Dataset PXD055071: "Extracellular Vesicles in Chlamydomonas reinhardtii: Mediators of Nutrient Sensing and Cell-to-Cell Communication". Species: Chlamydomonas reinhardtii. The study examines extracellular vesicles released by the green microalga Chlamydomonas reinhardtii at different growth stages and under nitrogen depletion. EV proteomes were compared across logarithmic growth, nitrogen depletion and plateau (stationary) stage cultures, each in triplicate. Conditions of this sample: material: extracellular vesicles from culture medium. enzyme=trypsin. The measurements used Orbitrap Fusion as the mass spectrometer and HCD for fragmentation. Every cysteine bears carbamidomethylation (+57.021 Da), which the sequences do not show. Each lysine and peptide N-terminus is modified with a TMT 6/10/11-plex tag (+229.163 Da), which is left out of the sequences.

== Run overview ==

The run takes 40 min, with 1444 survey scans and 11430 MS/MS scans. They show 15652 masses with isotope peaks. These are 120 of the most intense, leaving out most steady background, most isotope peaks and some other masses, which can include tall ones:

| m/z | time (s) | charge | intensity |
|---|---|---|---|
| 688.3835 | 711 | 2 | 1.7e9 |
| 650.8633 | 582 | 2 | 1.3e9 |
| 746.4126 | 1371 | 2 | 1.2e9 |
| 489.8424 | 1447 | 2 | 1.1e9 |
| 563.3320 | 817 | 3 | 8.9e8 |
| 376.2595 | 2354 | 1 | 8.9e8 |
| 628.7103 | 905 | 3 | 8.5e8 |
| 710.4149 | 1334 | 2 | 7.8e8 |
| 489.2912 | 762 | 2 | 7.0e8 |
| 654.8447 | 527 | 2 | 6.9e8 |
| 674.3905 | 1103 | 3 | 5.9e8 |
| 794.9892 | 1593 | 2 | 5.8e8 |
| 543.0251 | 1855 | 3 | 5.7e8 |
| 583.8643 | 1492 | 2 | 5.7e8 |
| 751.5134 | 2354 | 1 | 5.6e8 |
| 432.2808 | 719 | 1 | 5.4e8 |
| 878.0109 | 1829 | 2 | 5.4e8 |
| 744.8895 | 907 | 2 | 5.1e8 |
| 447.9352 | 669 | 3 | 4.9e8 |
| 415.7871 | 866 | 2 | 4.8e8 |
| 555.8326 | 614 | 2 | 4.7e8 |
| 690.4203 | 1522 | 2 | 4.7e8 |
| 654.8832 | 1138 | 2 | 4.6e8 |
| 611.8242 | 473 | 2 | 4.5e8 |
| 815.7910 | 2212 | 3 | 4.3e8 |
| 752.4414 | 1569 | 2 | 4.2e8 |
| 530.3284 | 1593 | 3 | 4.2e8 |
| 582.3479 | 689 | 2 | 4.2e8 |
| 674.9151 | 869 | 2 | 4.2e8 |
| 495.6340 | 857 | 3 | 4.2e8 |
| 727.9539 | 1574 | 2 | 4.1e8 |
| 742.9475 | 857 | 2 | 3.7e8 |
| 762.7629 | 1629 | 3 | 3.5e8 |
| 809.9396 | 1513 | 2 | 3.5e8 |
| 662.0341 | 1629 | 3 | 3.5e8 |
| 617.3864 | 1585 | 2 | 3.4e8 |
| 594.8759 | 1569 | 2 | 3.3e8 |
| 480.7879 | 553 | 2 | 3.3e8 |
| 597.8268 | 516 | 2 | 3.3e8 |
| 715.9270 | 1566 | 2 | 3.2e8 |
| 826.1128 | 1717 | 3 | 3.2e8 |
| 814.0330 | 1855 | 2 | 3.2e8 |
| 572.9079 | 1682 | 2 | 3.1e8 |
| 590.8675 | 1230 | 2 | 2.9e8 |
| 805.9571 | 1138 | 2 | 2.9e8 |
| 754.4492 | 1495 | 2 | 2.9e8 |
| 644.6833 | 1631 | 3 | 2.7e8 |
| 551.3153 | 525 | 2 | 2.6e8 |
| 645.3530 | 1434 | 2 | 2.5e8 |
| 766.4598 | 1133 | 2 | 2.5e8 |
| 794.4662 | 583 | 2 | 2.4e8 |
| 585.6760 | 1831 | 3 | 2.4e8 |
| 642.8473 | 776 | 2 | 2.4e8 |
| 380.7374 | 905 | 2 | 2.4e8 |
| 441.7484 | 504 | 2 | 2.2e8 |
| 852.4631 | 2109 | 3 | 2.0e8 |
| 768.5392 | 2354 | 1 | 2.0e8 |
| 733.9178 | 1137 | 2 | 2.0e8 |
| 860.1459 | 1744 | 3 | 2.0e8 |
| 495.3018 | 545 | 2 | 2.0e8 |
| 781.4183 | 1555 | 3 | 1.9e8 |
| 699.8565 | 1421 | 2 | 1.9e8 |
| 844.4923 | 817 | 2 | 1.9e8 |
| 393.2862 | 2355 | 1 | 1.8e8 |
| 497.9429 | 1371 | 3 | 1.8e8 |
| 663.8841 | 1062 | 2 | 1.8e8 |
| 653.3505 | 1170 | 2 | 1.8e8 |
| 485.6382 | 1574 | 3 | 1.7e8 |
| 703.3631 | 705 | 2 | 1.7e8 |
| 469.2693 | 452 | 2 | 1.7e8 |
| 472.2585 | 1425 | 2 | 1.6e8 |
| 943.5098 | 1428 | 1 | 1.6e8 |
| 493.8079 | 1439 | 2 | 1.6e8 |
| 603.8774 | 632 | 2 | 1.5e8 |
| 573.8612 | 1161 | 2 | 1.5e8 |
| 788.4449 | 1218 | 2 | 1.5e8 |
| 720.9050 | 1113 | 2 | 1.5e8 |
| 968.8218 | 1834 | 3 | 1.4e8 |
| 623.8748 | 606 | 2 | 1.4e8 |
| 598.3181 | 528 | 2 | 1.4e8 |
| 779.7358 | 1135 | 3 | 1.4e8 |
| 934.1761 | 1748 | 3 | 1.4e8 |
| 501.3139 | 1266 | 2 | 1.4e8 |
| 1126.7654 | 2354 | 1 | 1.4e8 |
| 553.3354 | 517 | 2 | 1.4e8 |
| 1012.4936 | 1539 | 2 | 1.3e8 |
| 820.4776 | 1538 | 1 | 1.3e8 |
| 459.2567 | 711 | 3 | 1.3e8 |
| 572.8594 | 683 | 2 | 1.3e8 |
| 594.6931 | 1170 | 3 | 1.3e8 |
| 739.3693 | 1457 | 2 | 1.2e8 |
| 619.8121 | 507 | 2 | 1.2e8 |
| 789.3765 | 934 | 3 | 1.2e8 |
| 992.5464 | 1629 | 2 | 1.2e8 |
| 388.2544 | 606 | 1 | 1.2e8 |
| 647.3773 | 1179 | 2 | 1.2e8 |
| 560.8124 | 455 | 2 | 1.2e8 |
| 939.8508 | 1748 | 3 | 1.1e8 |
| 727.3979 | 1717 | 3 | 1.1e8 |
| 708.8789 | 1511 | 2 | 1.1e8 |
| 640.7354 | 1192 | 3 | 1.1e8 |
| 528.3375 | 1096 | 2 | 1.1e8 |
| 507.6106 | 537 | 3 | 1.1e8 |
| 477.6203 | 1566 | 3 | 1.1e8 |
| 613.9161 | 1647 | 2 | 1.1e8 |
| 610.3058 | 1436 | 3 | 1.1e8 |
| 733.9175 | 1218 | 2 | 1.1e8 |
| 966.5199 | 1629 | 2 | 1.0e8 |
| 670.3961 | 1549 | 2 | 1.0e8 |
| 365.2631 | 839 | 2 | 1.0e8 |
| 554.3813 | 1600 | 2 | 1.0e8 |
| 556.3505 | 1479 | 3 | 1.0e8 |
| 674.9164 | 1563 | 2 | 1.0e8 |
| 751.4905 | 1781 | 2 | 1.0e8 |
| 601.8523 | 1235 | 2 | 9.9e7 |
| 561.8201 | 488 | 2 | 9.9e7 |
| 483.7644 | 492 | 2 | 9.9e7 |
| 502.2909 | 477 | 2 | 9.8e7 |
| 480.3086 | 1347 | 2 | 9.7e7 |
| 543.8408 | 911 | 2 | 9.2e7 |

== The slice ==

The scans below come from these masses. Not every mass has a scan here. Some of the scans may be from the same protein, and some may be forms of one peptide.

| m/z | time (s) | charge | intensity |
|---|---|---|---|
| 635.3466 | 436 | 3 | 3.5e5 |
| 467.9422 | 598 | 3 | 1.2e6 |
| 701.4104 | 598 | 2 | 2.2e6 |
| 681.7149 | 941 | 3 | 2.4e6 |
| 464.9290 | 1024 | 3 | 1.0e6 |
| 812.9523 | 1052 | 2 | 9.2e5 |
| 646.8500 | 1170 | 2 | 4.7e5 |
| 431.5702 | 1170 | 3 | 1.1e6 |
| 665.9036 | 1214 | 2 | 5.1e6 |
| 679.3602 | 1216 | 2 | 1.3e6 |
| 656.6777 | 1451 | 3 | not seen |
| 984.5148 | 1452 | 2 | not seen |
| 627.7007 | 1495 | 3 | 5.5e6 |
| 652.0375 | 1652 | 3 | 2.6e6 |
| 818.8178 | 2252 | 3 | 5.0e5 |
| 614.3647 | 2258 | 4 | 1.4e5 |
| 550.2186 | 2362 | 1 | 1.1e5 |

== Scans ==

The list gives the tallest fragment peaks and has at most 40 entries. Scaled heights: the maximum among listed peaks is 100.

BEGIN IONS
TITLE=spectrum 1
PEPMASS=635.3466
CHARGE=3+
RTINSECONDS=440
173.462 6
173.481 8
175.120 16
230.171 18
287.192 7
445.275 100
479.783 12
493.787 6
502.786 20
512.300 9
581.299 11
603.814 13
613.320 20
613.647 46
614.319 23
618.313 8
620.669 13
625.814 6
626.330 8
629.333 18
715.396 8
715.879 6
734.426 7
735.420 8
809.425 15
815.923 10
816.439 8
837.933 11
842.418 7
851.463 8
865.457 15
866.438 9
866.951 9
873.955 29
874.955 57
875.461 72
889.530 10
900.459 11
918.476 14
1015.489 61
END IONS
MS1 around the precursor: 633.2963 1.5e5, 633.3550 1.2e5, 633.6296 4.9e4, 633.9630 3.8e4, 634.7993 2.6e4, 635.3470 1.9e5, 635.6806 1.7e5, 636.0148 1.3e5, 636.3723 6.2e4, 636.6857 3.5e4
Matched peaks: y(1) at 175.12, y(7) at 889.53, y(7)^2 at 445.28, y(8)^2 at 502.79, y(14)^2 at 809.43, b(1) at 287.19, b(3) at 512.30, b(7) at 900.46, b(8) at 1015.49, b(10)^2 at 715.40, b(13)^2 at 815.92, b(14)^2 at 865.46, y(8)-H2O^2 at 493.79, p-H2O^3 at 629.33, intact tag at 230.17
Putative peptide: GPQTTGEN(deam)GKGGSVR (99%)
From: Photosystem I reaction center subunit VI, chloroplastic (PSAH, P13352)

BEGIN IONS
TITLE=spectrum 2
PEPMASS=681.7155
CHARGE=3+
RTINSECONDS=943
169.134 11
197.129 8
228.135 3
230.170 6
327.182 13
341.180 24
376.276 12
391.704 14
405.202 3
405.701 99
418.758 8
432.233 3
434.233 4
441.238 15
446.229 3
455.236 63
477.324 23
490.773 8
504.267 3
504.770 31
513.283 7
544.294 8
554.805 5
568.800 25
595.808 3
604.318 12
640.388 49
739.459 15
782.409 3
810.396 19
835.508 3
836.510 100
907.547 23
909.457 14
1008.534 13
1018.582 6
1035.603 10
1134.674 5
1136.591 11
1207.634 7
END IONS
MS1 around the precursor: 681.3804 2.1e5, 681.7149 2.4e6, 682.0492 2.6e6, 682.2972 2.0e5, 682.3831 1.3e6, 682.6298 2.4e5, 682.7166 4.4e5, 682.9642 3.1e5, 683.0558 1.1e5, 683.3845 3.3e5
Matched peaks: y(1) at 376.28, y(2) at 477.32, y(3) at 640.39, y(4) at 739.46, y(5) at 836.51, y(5)^2 at 418.76, y(6) at 907.55, y(7) at 1035.60, y(8) at 1134.67, b(3) at 544.29, b(4)^2 at 341.18, b(5) at 810.40, b(5)^2 at 405.70, b(6) at 909.46, b(6)^2 at 455.24, b(7) at 1008.53, b(7)^2 at 504.77, b(8) at 1136.59, b(8)^2 at 568.80, b(9) at 1207.63, b(9)^2 at 604.32, y(7)-NH3 at 1018.58, b(6)-H2O^2 at 446.23, b(9)-NH3^2 at 595.81, PV-CO internal at 169.13, PV internal at 197.13, VQ internal at 228.14, intact tag at 230.17
Putative peptide: EQGHEVVQAPVYTK (99%)
From: Uncharacterized protein (CHLRE_01g015500v5, A8HPJ5)

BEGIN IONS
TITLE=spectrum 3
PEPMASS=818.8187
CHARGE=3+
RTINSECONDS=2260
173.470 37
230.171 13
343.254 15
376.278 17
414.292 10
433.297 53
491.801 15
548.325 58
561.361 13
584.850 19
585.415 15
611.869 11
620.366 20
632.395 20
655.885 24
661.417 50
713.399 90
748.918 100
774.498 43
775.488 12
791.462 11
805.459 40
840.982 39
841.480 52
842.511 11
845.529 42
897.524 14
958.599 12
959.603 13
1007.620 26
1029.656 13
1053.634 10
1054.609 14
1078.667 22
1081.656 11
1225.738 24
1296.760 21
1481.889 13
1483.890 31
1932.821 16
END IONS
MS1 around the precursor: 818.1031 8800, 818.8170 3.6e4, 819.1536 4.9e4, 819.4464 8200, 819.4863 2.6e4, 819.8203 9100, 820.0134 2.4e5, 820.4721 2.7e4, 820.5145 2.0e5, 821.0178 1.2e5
Matched peaks: y(1) at 376.28, y(2) at 433.30, y(3) at 548.33, y(4) at 661.42, y(5) at 774.50, y(6) at 845.53, y(7) at 958.60, y(8) at 1029.66, b(7)^2 at 491.80, b(8) at 1081.66, b(9)^2 at 584.85, b(10)^2 at 620.37, b(11)^2 at 655.89, b(12)^2 at 713.40, b(13)^2 at 748.92, b(14)^2 at 805.46, b(15)^2 at 840.98, b(16)^2 at 897.52, intact tag at 230.17, b(15)^2 isotope at 841.48, y(7) isotope at 959.60
Putative peptide: RAPDVLTVSAADALALLDGK (99%)
From: Uncharacterized protein (CHLRE_01g028850v5, A8HQC6)

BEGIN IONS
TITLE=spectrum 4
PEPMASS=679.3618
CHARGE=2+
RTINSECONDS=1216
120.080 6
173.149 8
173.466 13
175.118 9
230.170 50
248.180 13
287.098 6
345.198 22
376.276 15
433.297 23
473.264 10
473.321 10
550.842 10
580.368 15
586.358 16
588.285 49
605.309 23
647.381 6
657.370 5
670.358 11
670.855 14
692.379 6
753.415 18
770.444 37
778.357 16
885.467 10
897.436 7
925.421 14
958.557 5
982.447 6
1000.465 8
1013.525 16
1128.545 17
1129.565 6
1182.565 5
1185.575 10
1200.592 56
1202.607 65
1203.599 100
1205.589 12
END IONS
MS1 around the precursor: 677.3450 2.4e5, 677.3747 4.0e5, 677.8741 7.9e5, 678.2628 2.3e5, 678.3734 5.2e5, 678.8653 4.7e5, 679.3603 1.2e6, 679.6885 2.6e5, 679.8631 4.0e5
Matched peaks: y(1) at 376.28, y(2) at 433.30, y(3) at 580.37, y(4) at 770.44, y(5) at 885.47, y(6) at 1013.53, b(1) at 345.20, b(3) at 588.29, b(4) at 778.36, b(5) at 925.42, b(6) at 982.45, y(4)-NH3 at 753.42, a(5) at 897.44, p-H2O^2 at 670.36, p-NH3^2 at 670.86, immonium F at 120.08, intact tag at 230.17
Putative peptide: DQDW(kyn)FGK (90%)
From: Uncharacterized protein (CHLRE_01g015500v5, A8HPJ5)

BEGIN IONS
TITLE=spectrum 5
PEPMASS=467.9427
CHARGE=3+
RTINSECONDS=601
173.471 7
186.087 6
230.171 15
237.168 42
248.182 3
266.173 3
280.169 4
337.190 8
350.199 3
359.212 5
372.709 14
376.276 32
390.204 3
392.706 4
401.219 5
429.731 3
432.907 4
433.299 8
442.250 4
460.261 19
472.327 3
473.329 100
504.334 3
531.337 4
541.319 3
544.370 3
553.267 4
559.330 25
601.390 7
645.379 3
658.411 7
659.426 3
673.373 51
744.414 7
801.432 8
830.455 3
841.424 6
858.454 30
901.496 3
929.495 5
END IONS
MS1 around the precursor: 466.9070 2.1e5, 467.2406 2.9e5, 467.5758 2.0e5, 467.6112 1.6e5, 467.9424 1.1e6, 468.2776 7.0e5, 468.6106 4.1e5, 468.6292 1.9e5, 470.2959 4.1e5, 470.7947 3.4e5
Matched peaks: y(1) at 376.28, y(2) at 473.33, y(2)^2 at 237.17, y(3) at 544.37, y(4) at 601.39, y(5) at 658.41, b(1) at 359.21, b(2) at 460.26, b(3) at 559.33, b(4) at 673.37, b(5) at 744.41, b(6) at 801.43, b(7) at 858.45, b(8) at 929.50, b(2)-H2O at 442.25, b(3)-H2O at 541.32, b(7)-NH3 at 841.42, a(3) at 531.34, a(4) at 645.38, a(7) at 830.46, a(8) at 901.50, NA internal at 186.09, intact tag at 230.17
Putative peptide: ETVNAGGAPK (99%)
From: C2 domain-containing protein (CHLRE_03g170200v5, A0A2K3DX09)

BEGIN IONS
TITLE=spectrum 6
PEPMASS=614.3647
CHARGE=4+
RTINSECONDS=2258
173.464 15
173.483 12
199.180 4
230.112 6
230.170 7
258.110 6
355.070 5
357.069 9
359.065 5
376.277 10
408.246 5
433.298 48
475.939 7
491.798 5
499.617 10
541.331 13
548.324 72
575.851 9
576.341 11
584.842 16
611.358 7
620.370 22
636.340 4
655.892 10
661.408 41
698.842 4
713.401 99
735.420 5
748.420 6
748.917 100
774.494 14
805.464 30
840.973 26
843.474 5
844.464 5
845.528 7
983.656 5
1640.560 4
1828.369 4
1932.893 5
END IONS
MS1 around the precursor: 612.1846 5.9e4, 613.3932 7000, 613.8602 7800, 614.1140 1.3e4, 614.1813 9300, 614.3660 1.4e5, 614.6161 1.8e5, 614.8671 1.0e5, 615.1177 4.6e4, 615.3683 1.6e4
Same neutral mass as scan 3, at another charge and at about the same time. The peaks in common include scan 3's b(14)^2, b(15)^2, y(1), y(2), y(3), y(4), y(5) and y(6).
Matched peaks: y(1) at 376.28, y(2) at 433.30, y(3) at 548.32, y(4) at 661.41, y(5) at 774.49, y(6) at 845.53, b(7)^2 at 491.80, b(8)^2 at 541.33, b(9)^2 at 584.84, b(10)^2 at 620.37, b(11)^2 at 655.89, b(12)^2 at 713.40, b(13)^2 at 748.92, b(14)^2 at 805.46, b(15)^2 at 840.97, b(9)-H2O^2 at 575.85, b(9)-NH3^2 at 576.34, b(10)-H2O^2 at 611.36, SAA internal at 230.11, AAD internal at 258.11, intact tag at 230.17
Putative peptide: RAPDVLTVSAADALALLDGK (99%)
From: Uncharacterized protein (CHLRE_01g028850v5, A8HQC6)

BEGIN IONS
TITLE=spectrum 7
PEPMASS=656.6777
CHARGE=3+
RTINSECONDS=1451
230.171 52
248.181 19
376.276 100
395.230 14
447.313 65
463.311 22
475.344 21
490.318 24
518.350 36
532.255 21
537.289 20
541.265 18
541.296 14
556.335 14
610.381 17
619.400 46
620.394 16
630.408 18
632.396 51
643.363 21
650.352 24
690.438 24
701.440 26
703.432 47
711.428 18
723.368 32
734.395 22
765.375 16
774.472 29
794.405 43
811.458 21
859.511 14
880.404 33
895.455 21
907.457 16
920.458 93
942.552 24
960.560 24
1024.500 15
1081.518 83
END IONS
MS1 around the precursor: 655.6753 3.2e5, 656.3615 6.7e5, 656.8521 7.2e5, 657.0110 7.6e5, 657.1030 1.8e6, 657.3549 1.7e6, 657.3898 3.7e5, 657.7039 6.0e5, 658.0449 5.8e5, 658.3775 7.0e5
Matched peaks: y(1) at 376.28, y(2) at 475.34, y(4) at 619.40, y(5) at 690.44, b(4) at 734.40, b(6) at 920.46, intact tag at 230.17
Putative peptide: IEFDADPTCAGSVK (90%)
From: Pherophorin domain-containing protein (CHLRE_16g654700v5, A0A2K3CT35)
Probable co-eluting peptide: GSYWATEGLAANAAK (3+), giving y(2) at 447.31, y(3) at 518.35, b(3) at 537.29, y(4) at 632.40, y(5) at 703.43, b(4) at 723.37, y(6) at 774.47, b(5) at 794.41, b(6) at 895.46, b(7) at 1024.50, b(8) at 1081.52

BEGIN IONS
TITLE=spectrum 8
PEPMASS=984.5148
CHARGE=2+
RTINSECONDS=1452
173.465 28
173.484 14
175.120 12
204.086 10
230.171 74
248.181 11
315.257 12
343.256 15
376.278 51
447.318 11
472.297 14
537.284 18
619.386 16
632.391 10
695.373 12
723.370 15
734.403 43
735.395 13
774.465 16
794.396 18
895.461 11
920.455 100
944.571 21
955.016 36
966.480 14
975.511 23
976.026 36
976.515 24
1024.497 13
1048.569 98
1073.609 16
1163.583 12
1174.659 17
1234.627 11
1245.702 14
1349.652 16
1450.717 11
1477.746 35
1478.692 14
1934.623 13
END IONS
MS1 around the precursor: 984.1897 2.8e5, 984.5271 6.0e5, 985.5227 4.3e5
The same neutral mass as scan 7, in a different charge state and at about the same time. The peaks in common include that scan's b(4), b(6), y(1) and y(4).
Matched peaks: y(1) at 376.28, y(4) at 619.39, y(8) at 1048.57, y(9) at 1163.58, y(10) at 1234.63, y(11) at 1349.65, b(1) at 343.26, b(2) at 472.30, b(4) at 734.40, b(6) at 920.46, y(12)-H2O at 1478.69, a(1) at 315.26, p-H2O^2 at 975.51, intact tag at 230.17
Putative peptide: IEFDADPTCAGSVK (95%)
From: Pherophorin domain-containing protein (CHLRE_16g654700v5, A0A2K3CT35)

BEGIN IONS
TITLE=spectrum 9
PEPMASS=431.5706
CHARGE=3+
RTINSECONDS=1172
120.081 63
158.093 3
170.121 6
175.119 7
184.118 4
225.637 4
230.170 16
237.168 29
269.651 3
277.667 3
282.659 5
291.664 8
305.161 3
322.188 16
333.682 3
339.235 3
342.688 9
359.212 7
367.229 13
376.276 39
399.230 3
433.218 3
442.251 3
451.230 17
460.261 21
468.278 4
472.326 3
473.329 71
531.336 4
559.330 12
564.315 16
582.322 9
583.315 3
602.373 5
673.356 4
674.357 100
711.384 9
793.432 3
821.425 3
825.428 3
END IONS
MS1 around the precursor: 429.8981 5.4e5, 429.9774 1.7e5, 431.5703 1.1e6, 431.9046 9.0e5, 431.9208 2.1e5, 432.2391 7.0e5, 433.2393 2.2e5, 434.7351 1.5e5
Matched peaks: y(1) at 175.12, y(2) at 322.19, y(3) at 451.23, y(4) at 564.32, y(4)^2 at 282.66, y(5) at 711.38, y(6) at 825.43, b(1) at 367.23, b(1)^2 at 184.12, b(2) at 468.28, b(3) at 582.32, b(3)^2 at 291.66, y(1)-NH3 at 158.09, y(2)-NH3 at 305.16, y(3)-H2O at 433.22, b(2)-H2O^2 at 225.64, a(1) at 339.24, immonium F at 120.08, intact tag at 230.17
Putative peptide: HTNFLEFR (99%)
From: AP complex subunit sigma (CHLRE_07g324600v5, A8I7J8)

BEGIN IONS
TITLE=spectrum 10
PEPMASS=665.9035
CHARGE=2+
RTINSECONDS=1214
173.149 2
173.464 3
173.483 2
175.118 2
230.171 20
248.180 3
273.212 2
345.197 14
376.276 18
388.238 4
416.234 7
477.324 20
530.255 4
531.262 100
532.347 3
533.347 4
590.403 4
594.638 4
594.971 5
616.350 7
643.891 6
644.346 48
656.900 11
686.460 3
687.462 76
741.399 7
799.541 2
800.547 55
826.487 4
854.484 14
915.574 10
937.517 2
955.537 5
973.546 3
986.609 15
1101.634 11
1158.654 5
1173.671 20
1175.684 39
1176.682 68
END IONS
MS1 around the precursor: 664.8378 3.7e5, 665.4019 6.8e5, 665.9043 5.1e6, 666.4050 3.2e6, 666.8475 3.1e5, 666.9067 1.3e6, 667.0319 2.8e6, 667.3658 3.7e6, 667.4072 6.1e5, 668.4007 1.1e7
Matched peaks: y(1) at 376.28, y(2) at 477.32, y(3) at 590.40, y(4) at 687.46, y(5) at 800.55, y(6) at 915.57, y(7) at 986.61, b(1) at 345.20, b(2) at 416.23, b(3) at 531.26, b(4) at 644.35, b(5) at 741.40, b(6) at 854.48, b(7) at 955.54, b(7)-H2O at 937.52, a(2) at 388.24, a(4) at 616.35, a(6) at 826.49, p-H2O^2 at 656.90, intact tag at 230.17
Putative peptide: DADLPITK (99%)
From: Photosystem I reaction center subunit VI, chloroplastic (PSAH, P13352)

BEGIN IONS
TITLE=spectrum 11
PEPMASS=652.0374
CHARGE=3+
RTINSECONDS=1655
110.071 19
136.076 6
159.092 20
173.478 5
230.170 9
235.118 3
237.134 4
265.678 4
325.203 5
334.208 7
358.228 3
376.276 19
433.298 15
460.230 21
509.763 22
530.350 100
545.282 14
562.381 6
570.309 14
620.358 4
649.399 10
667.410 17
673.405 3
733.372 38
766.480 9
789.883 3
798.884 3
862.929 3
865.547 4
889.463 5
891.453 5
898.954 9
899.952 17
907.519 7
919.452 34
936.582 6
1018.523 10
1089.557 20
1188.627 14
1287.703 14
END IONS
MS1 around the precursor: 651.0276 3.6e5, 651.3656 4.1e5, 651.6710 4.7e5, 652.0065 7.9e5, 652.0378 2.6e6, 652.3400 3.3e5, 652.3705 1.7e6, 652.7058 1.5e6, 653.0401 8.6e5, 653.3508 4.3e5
Matched peaks: y(1) at 376.28, y(2) at 433.30, y(3) at 530.35, y(3)^2 at 265.68, y(4) at 667.41, y(4)^2 at 334.21, y(5) at 766.48, y(6) at 865.55, y(7) at 936.58, b(2) at 358.23, b(4) at 570.31, b(5) at 733.37, b(6) at 919.45, b(7) at 1018.52, b(8) at 1089.56, b(9) at 1188.63, b(10) at 1287.70, y(4)-H2O at 649.40, a(6) at 891.45, HP internal at 235.12, VH internal at 237.13, immonium H at 110.07, immonium Y at 136.08, immonium W at 159.09, intact tag at 230.17
Putative peptide: GAPDYWVAVVHPGK (99%)
From: Large ribosomal subunit protein uL16c (rpl16, P05726)

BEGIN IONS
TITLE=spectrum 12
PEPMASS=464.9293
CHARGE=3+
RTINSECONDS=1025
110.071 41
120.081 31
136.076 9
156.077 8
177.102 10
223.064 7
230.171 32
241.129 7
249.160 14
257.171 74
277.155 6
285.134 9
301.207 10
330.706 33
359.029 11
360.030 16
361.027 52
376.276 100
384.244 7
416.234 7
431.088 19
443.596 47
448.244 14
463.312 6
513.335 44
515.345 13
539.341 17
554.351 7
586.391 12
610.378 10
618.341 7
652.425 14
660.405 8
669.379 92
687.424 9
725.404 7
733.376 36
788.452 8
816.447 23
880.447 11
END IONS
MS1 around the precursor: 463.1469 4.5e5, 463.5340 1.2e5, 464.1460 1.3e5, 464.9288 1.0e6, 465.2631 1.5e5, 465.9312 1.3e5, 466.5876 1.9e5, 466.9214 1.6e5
Matched peaks: y(1) at 376.28, y(2) at 513.34, y(2)^2 at 257.17, y(3) at 660.41, y(3)^2 at 330.71, b(1) at 301.21, b(2) at 448.24, b(5) at 733.38, b(6) at 880.45, b(2)-CH4SO at 384.24, b(4)-CH4SO at 554.35, b(5)-CH4SO at 669.38, b(6)-CH4SO at 816.45, p-CH4SO^3 at 443.60, FH internal at 285.13, immonium H at 110.07, immonium F at 120.08, intact tag at 230.17
Putative peptide: AM(ox)LGDFHK (99%)
From: Pherophorin domain-containing protein (CHLRE_16g654700v5, A0A2K3CT35)

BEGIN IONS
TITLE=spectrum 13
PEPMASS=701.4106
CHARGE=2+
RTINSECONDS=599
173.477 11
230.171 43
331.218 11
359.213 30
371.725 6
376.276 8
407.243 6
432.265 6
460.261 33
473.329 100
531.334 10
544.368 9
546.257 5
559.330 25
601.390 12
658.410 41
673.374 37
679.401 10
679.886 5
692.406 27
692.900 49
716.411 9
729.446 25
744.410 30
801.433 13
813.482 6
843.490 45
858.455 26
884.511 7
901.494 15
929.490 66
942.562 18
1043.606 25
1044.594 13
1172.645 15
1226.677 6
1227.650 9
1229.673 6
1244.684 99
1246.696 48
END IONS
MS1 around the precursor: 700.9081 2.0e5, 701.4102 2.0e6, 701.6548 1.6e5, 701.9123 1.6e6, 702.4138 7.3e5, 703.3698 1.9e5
Same neutral mass as scan 5, at another charge and at about the same time. The peaks in common include scan 5's b(6), b(7), b(8), y(1), y(2), y(3), y(4) and y(5).
Matched peaks: y(1) at 376.28, y(2) at 473.33, y(3) at 544.37, y(4) at 601.39, y(5) at 658.41, y(6) at 729.45, y(7) at 843.49, y(8) at 942.56, y(9) at 1043.61, b(1) at 359.21, b(2) at 460.26, b(3) at 559.33, b(4) at 673.37, b(5) at 744.41, b(6) at 801.43, b(7) at 858.46, b(8) at 929.49, a(1) at 331.22, a(2) at 432.27, a(3) at 531.33, a(5) at 716.41, a(8) at 901.49, p-H2O^2 at 692.41, p-NH3^2 at 692.90, intact tag at 230.17
Putative peptide: ETVNAGGAPK (99%)
From: C2 domain-containing protein (CHLRE_03g170200v5, A0A2K3DX09)

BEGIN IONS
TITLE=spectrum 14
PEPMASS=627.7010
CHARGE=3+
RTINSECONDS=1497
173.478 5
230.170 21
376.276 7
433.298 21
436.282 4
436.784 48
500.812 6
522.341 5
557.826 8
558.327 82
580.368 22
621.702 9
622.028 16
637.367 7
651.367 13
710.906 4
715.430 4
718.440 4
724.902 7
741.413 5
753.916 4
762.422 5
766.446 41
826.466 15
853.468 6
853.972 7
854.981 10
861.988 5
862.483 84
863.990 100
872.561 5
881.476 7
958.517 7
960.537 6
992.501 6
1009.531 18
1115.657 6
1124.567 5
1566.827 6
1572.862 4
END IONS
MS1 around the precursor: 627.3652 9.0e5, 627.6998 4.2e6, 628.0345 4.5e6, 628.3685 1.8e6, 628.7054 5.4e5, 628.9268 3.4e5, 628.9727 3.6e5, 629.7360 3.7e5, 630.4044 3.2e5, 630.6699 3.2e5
Against scan 4, the neutral mass is about 523.37 Da heavier. The peaks in common include that scan's y(1), y(2) and y(3).
Matched peaks: y(1) at 376.28, y(2) at 433.30, y(3) at 580.37, y(4) at 766.45, y(5) at 881.48, y(6) at 1009.53, y(7) at 1124.57, y(8)^2 at 741.41, b(4) at 872.56, b(4)^2 at 436.78, b(5)^2 at 500.81, b(6) at 1115.66, b(6)^2 at 558.33, b(7)^2 at 651.37, b(8)^2 at 724.90, y(6)-NH3 at 992.50, p-H2O^3 at 621.70, p-NH3^3 at 622.03, intact tag at 230.17
Putative peptide: GLKDQDWFGK (99%)
From: Uncharacterized protein (CHLRE_01g015500v5, A8HPJ5)

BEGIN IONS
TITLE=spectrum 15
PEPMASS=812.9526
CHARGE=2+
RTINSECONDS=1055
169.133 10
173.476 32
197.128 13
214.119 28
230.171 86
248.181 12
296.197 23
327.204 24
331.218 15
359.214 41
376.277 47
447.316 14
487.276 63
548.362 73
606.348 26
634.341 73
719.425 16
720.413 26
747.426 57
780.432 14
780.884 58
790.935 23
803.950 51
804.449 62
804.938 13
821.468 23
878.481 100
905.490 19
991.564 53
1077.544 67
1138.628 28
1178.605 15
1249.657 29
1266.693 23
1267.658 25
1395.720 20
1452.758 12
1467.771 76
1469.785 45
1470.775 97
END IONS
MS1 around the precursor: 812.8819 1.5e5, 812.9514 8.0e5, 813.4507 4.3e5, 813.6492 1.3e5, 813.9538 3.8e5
Matched peaks: y(1) at 376.28, y(2) at 447.32, y(3) at 548.36, y(5) at 720.41, y(7) at 878.48, y(8) at 991.56, y(9) at 1138.63, y(10) at 1266.69, b(1) at 359.21, b(2) at 487.28, b(3) at 634.34, b(4) at 747.43, b(5) at 804.45, b(6) at 905.49, b(8) at 1077.54, y(10)-NH3 at 1249.66, a(1) at 331.22, a(3) at 606.35, p-H2O^2 at 803.95, intact tag at 230.17
Putative peptide: EQFIGTGDTAK (99%)
From: HNH nuclease domain-containing protein (CHLRE_02g111300v5, A8I392)

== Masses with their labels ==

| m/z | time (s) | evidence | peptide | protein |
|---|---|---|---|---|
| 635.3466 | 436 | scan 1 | GPQTTGEN(deam)GKGGSVR | PSAH |
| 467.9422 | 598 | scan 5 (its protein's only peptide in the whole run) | ETVNAGGAPK | C2 domain-containing protein (A0A2K3DX09) (rests on one peptide) |
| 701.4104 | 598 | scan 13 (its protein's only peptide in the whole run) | ETVNAGGAPK | C2 domain-containing protein (A0A2K3DX09) (rests on one peptide) |
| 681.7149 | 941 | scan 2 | EQGHEVVQAPVYTK | Uncharacterized protein (A8HPJ5) |
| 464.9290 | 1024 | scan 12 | AM(ox)LGDFHK | Pherophorin domain-containing protein (A0A2K3CT35) |
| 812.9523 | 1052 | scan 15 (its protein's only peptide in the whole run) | EQFIGTGDTAK | HNH nuclease domain-containing protein (A8I392) (rests on one peptide) |
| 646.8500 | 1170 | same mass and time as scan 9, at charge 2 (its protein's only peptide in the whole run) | HTNFLEFR | AP complex subunit sigma (A8I7J8) (rests on one peptide) |
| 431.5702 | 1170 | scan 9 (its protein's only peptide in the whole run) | HTNFLEFR | AP complex subunit sigma (A8I7J8) (rests on one peptide) |
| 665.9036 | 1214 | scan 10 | DADLPITK | PSAH |
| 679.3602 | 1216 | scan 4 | DQDW(kyn)FGK | Uncharacterized protein (A8HPJ5) |
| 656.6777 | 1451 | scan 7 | IEFDADPTCAGSVK | Pherophorin domain-containing protein (A0A2K3CT35) |
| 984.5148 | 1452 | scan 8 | IEFDADPTCAGSVK | Pherophorin domain-containing protein (A0A2K3CT35) |
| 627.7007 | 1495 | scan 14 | GLKDQDWFGK | Uncharacterized protein (A8HPJ5) |
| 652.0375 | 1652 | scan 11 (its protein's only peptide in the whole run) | GAPDYWVAVVHPGK | rpl16 (rests on one peptide) |
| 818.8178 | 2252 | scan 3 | RAPDVLTVSAADALALLDGK | Uncharacterized protein (A8HQC6) |
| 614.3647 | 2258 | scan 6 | RAPDVLTVSAADALALLDGK | Uncharacterized protein (A8HQC6) |
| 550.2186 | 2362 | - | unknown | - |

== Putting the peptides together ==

- Scans 1 and 10: 2 peptides of Photosystem I reaction center subunit VI, chloroplastic (PSAH, P13352). These scans cover residues 105-127 of its 130 residues.
- Scans 2, 4 and 14: 3 peptides of Uncharacterized protein (CHLRE_01g015500v5, A8HPJ5). These scans cover residues 17-26 and 96-109 of its 268 residues.
- Scans 7, 8 and 12: 2 peptides of Pherophorin domain-containing protein (CHLRE_16g654700v5, A0A2K3CT35). These scans cover residues 116-137 of its 3003 residues.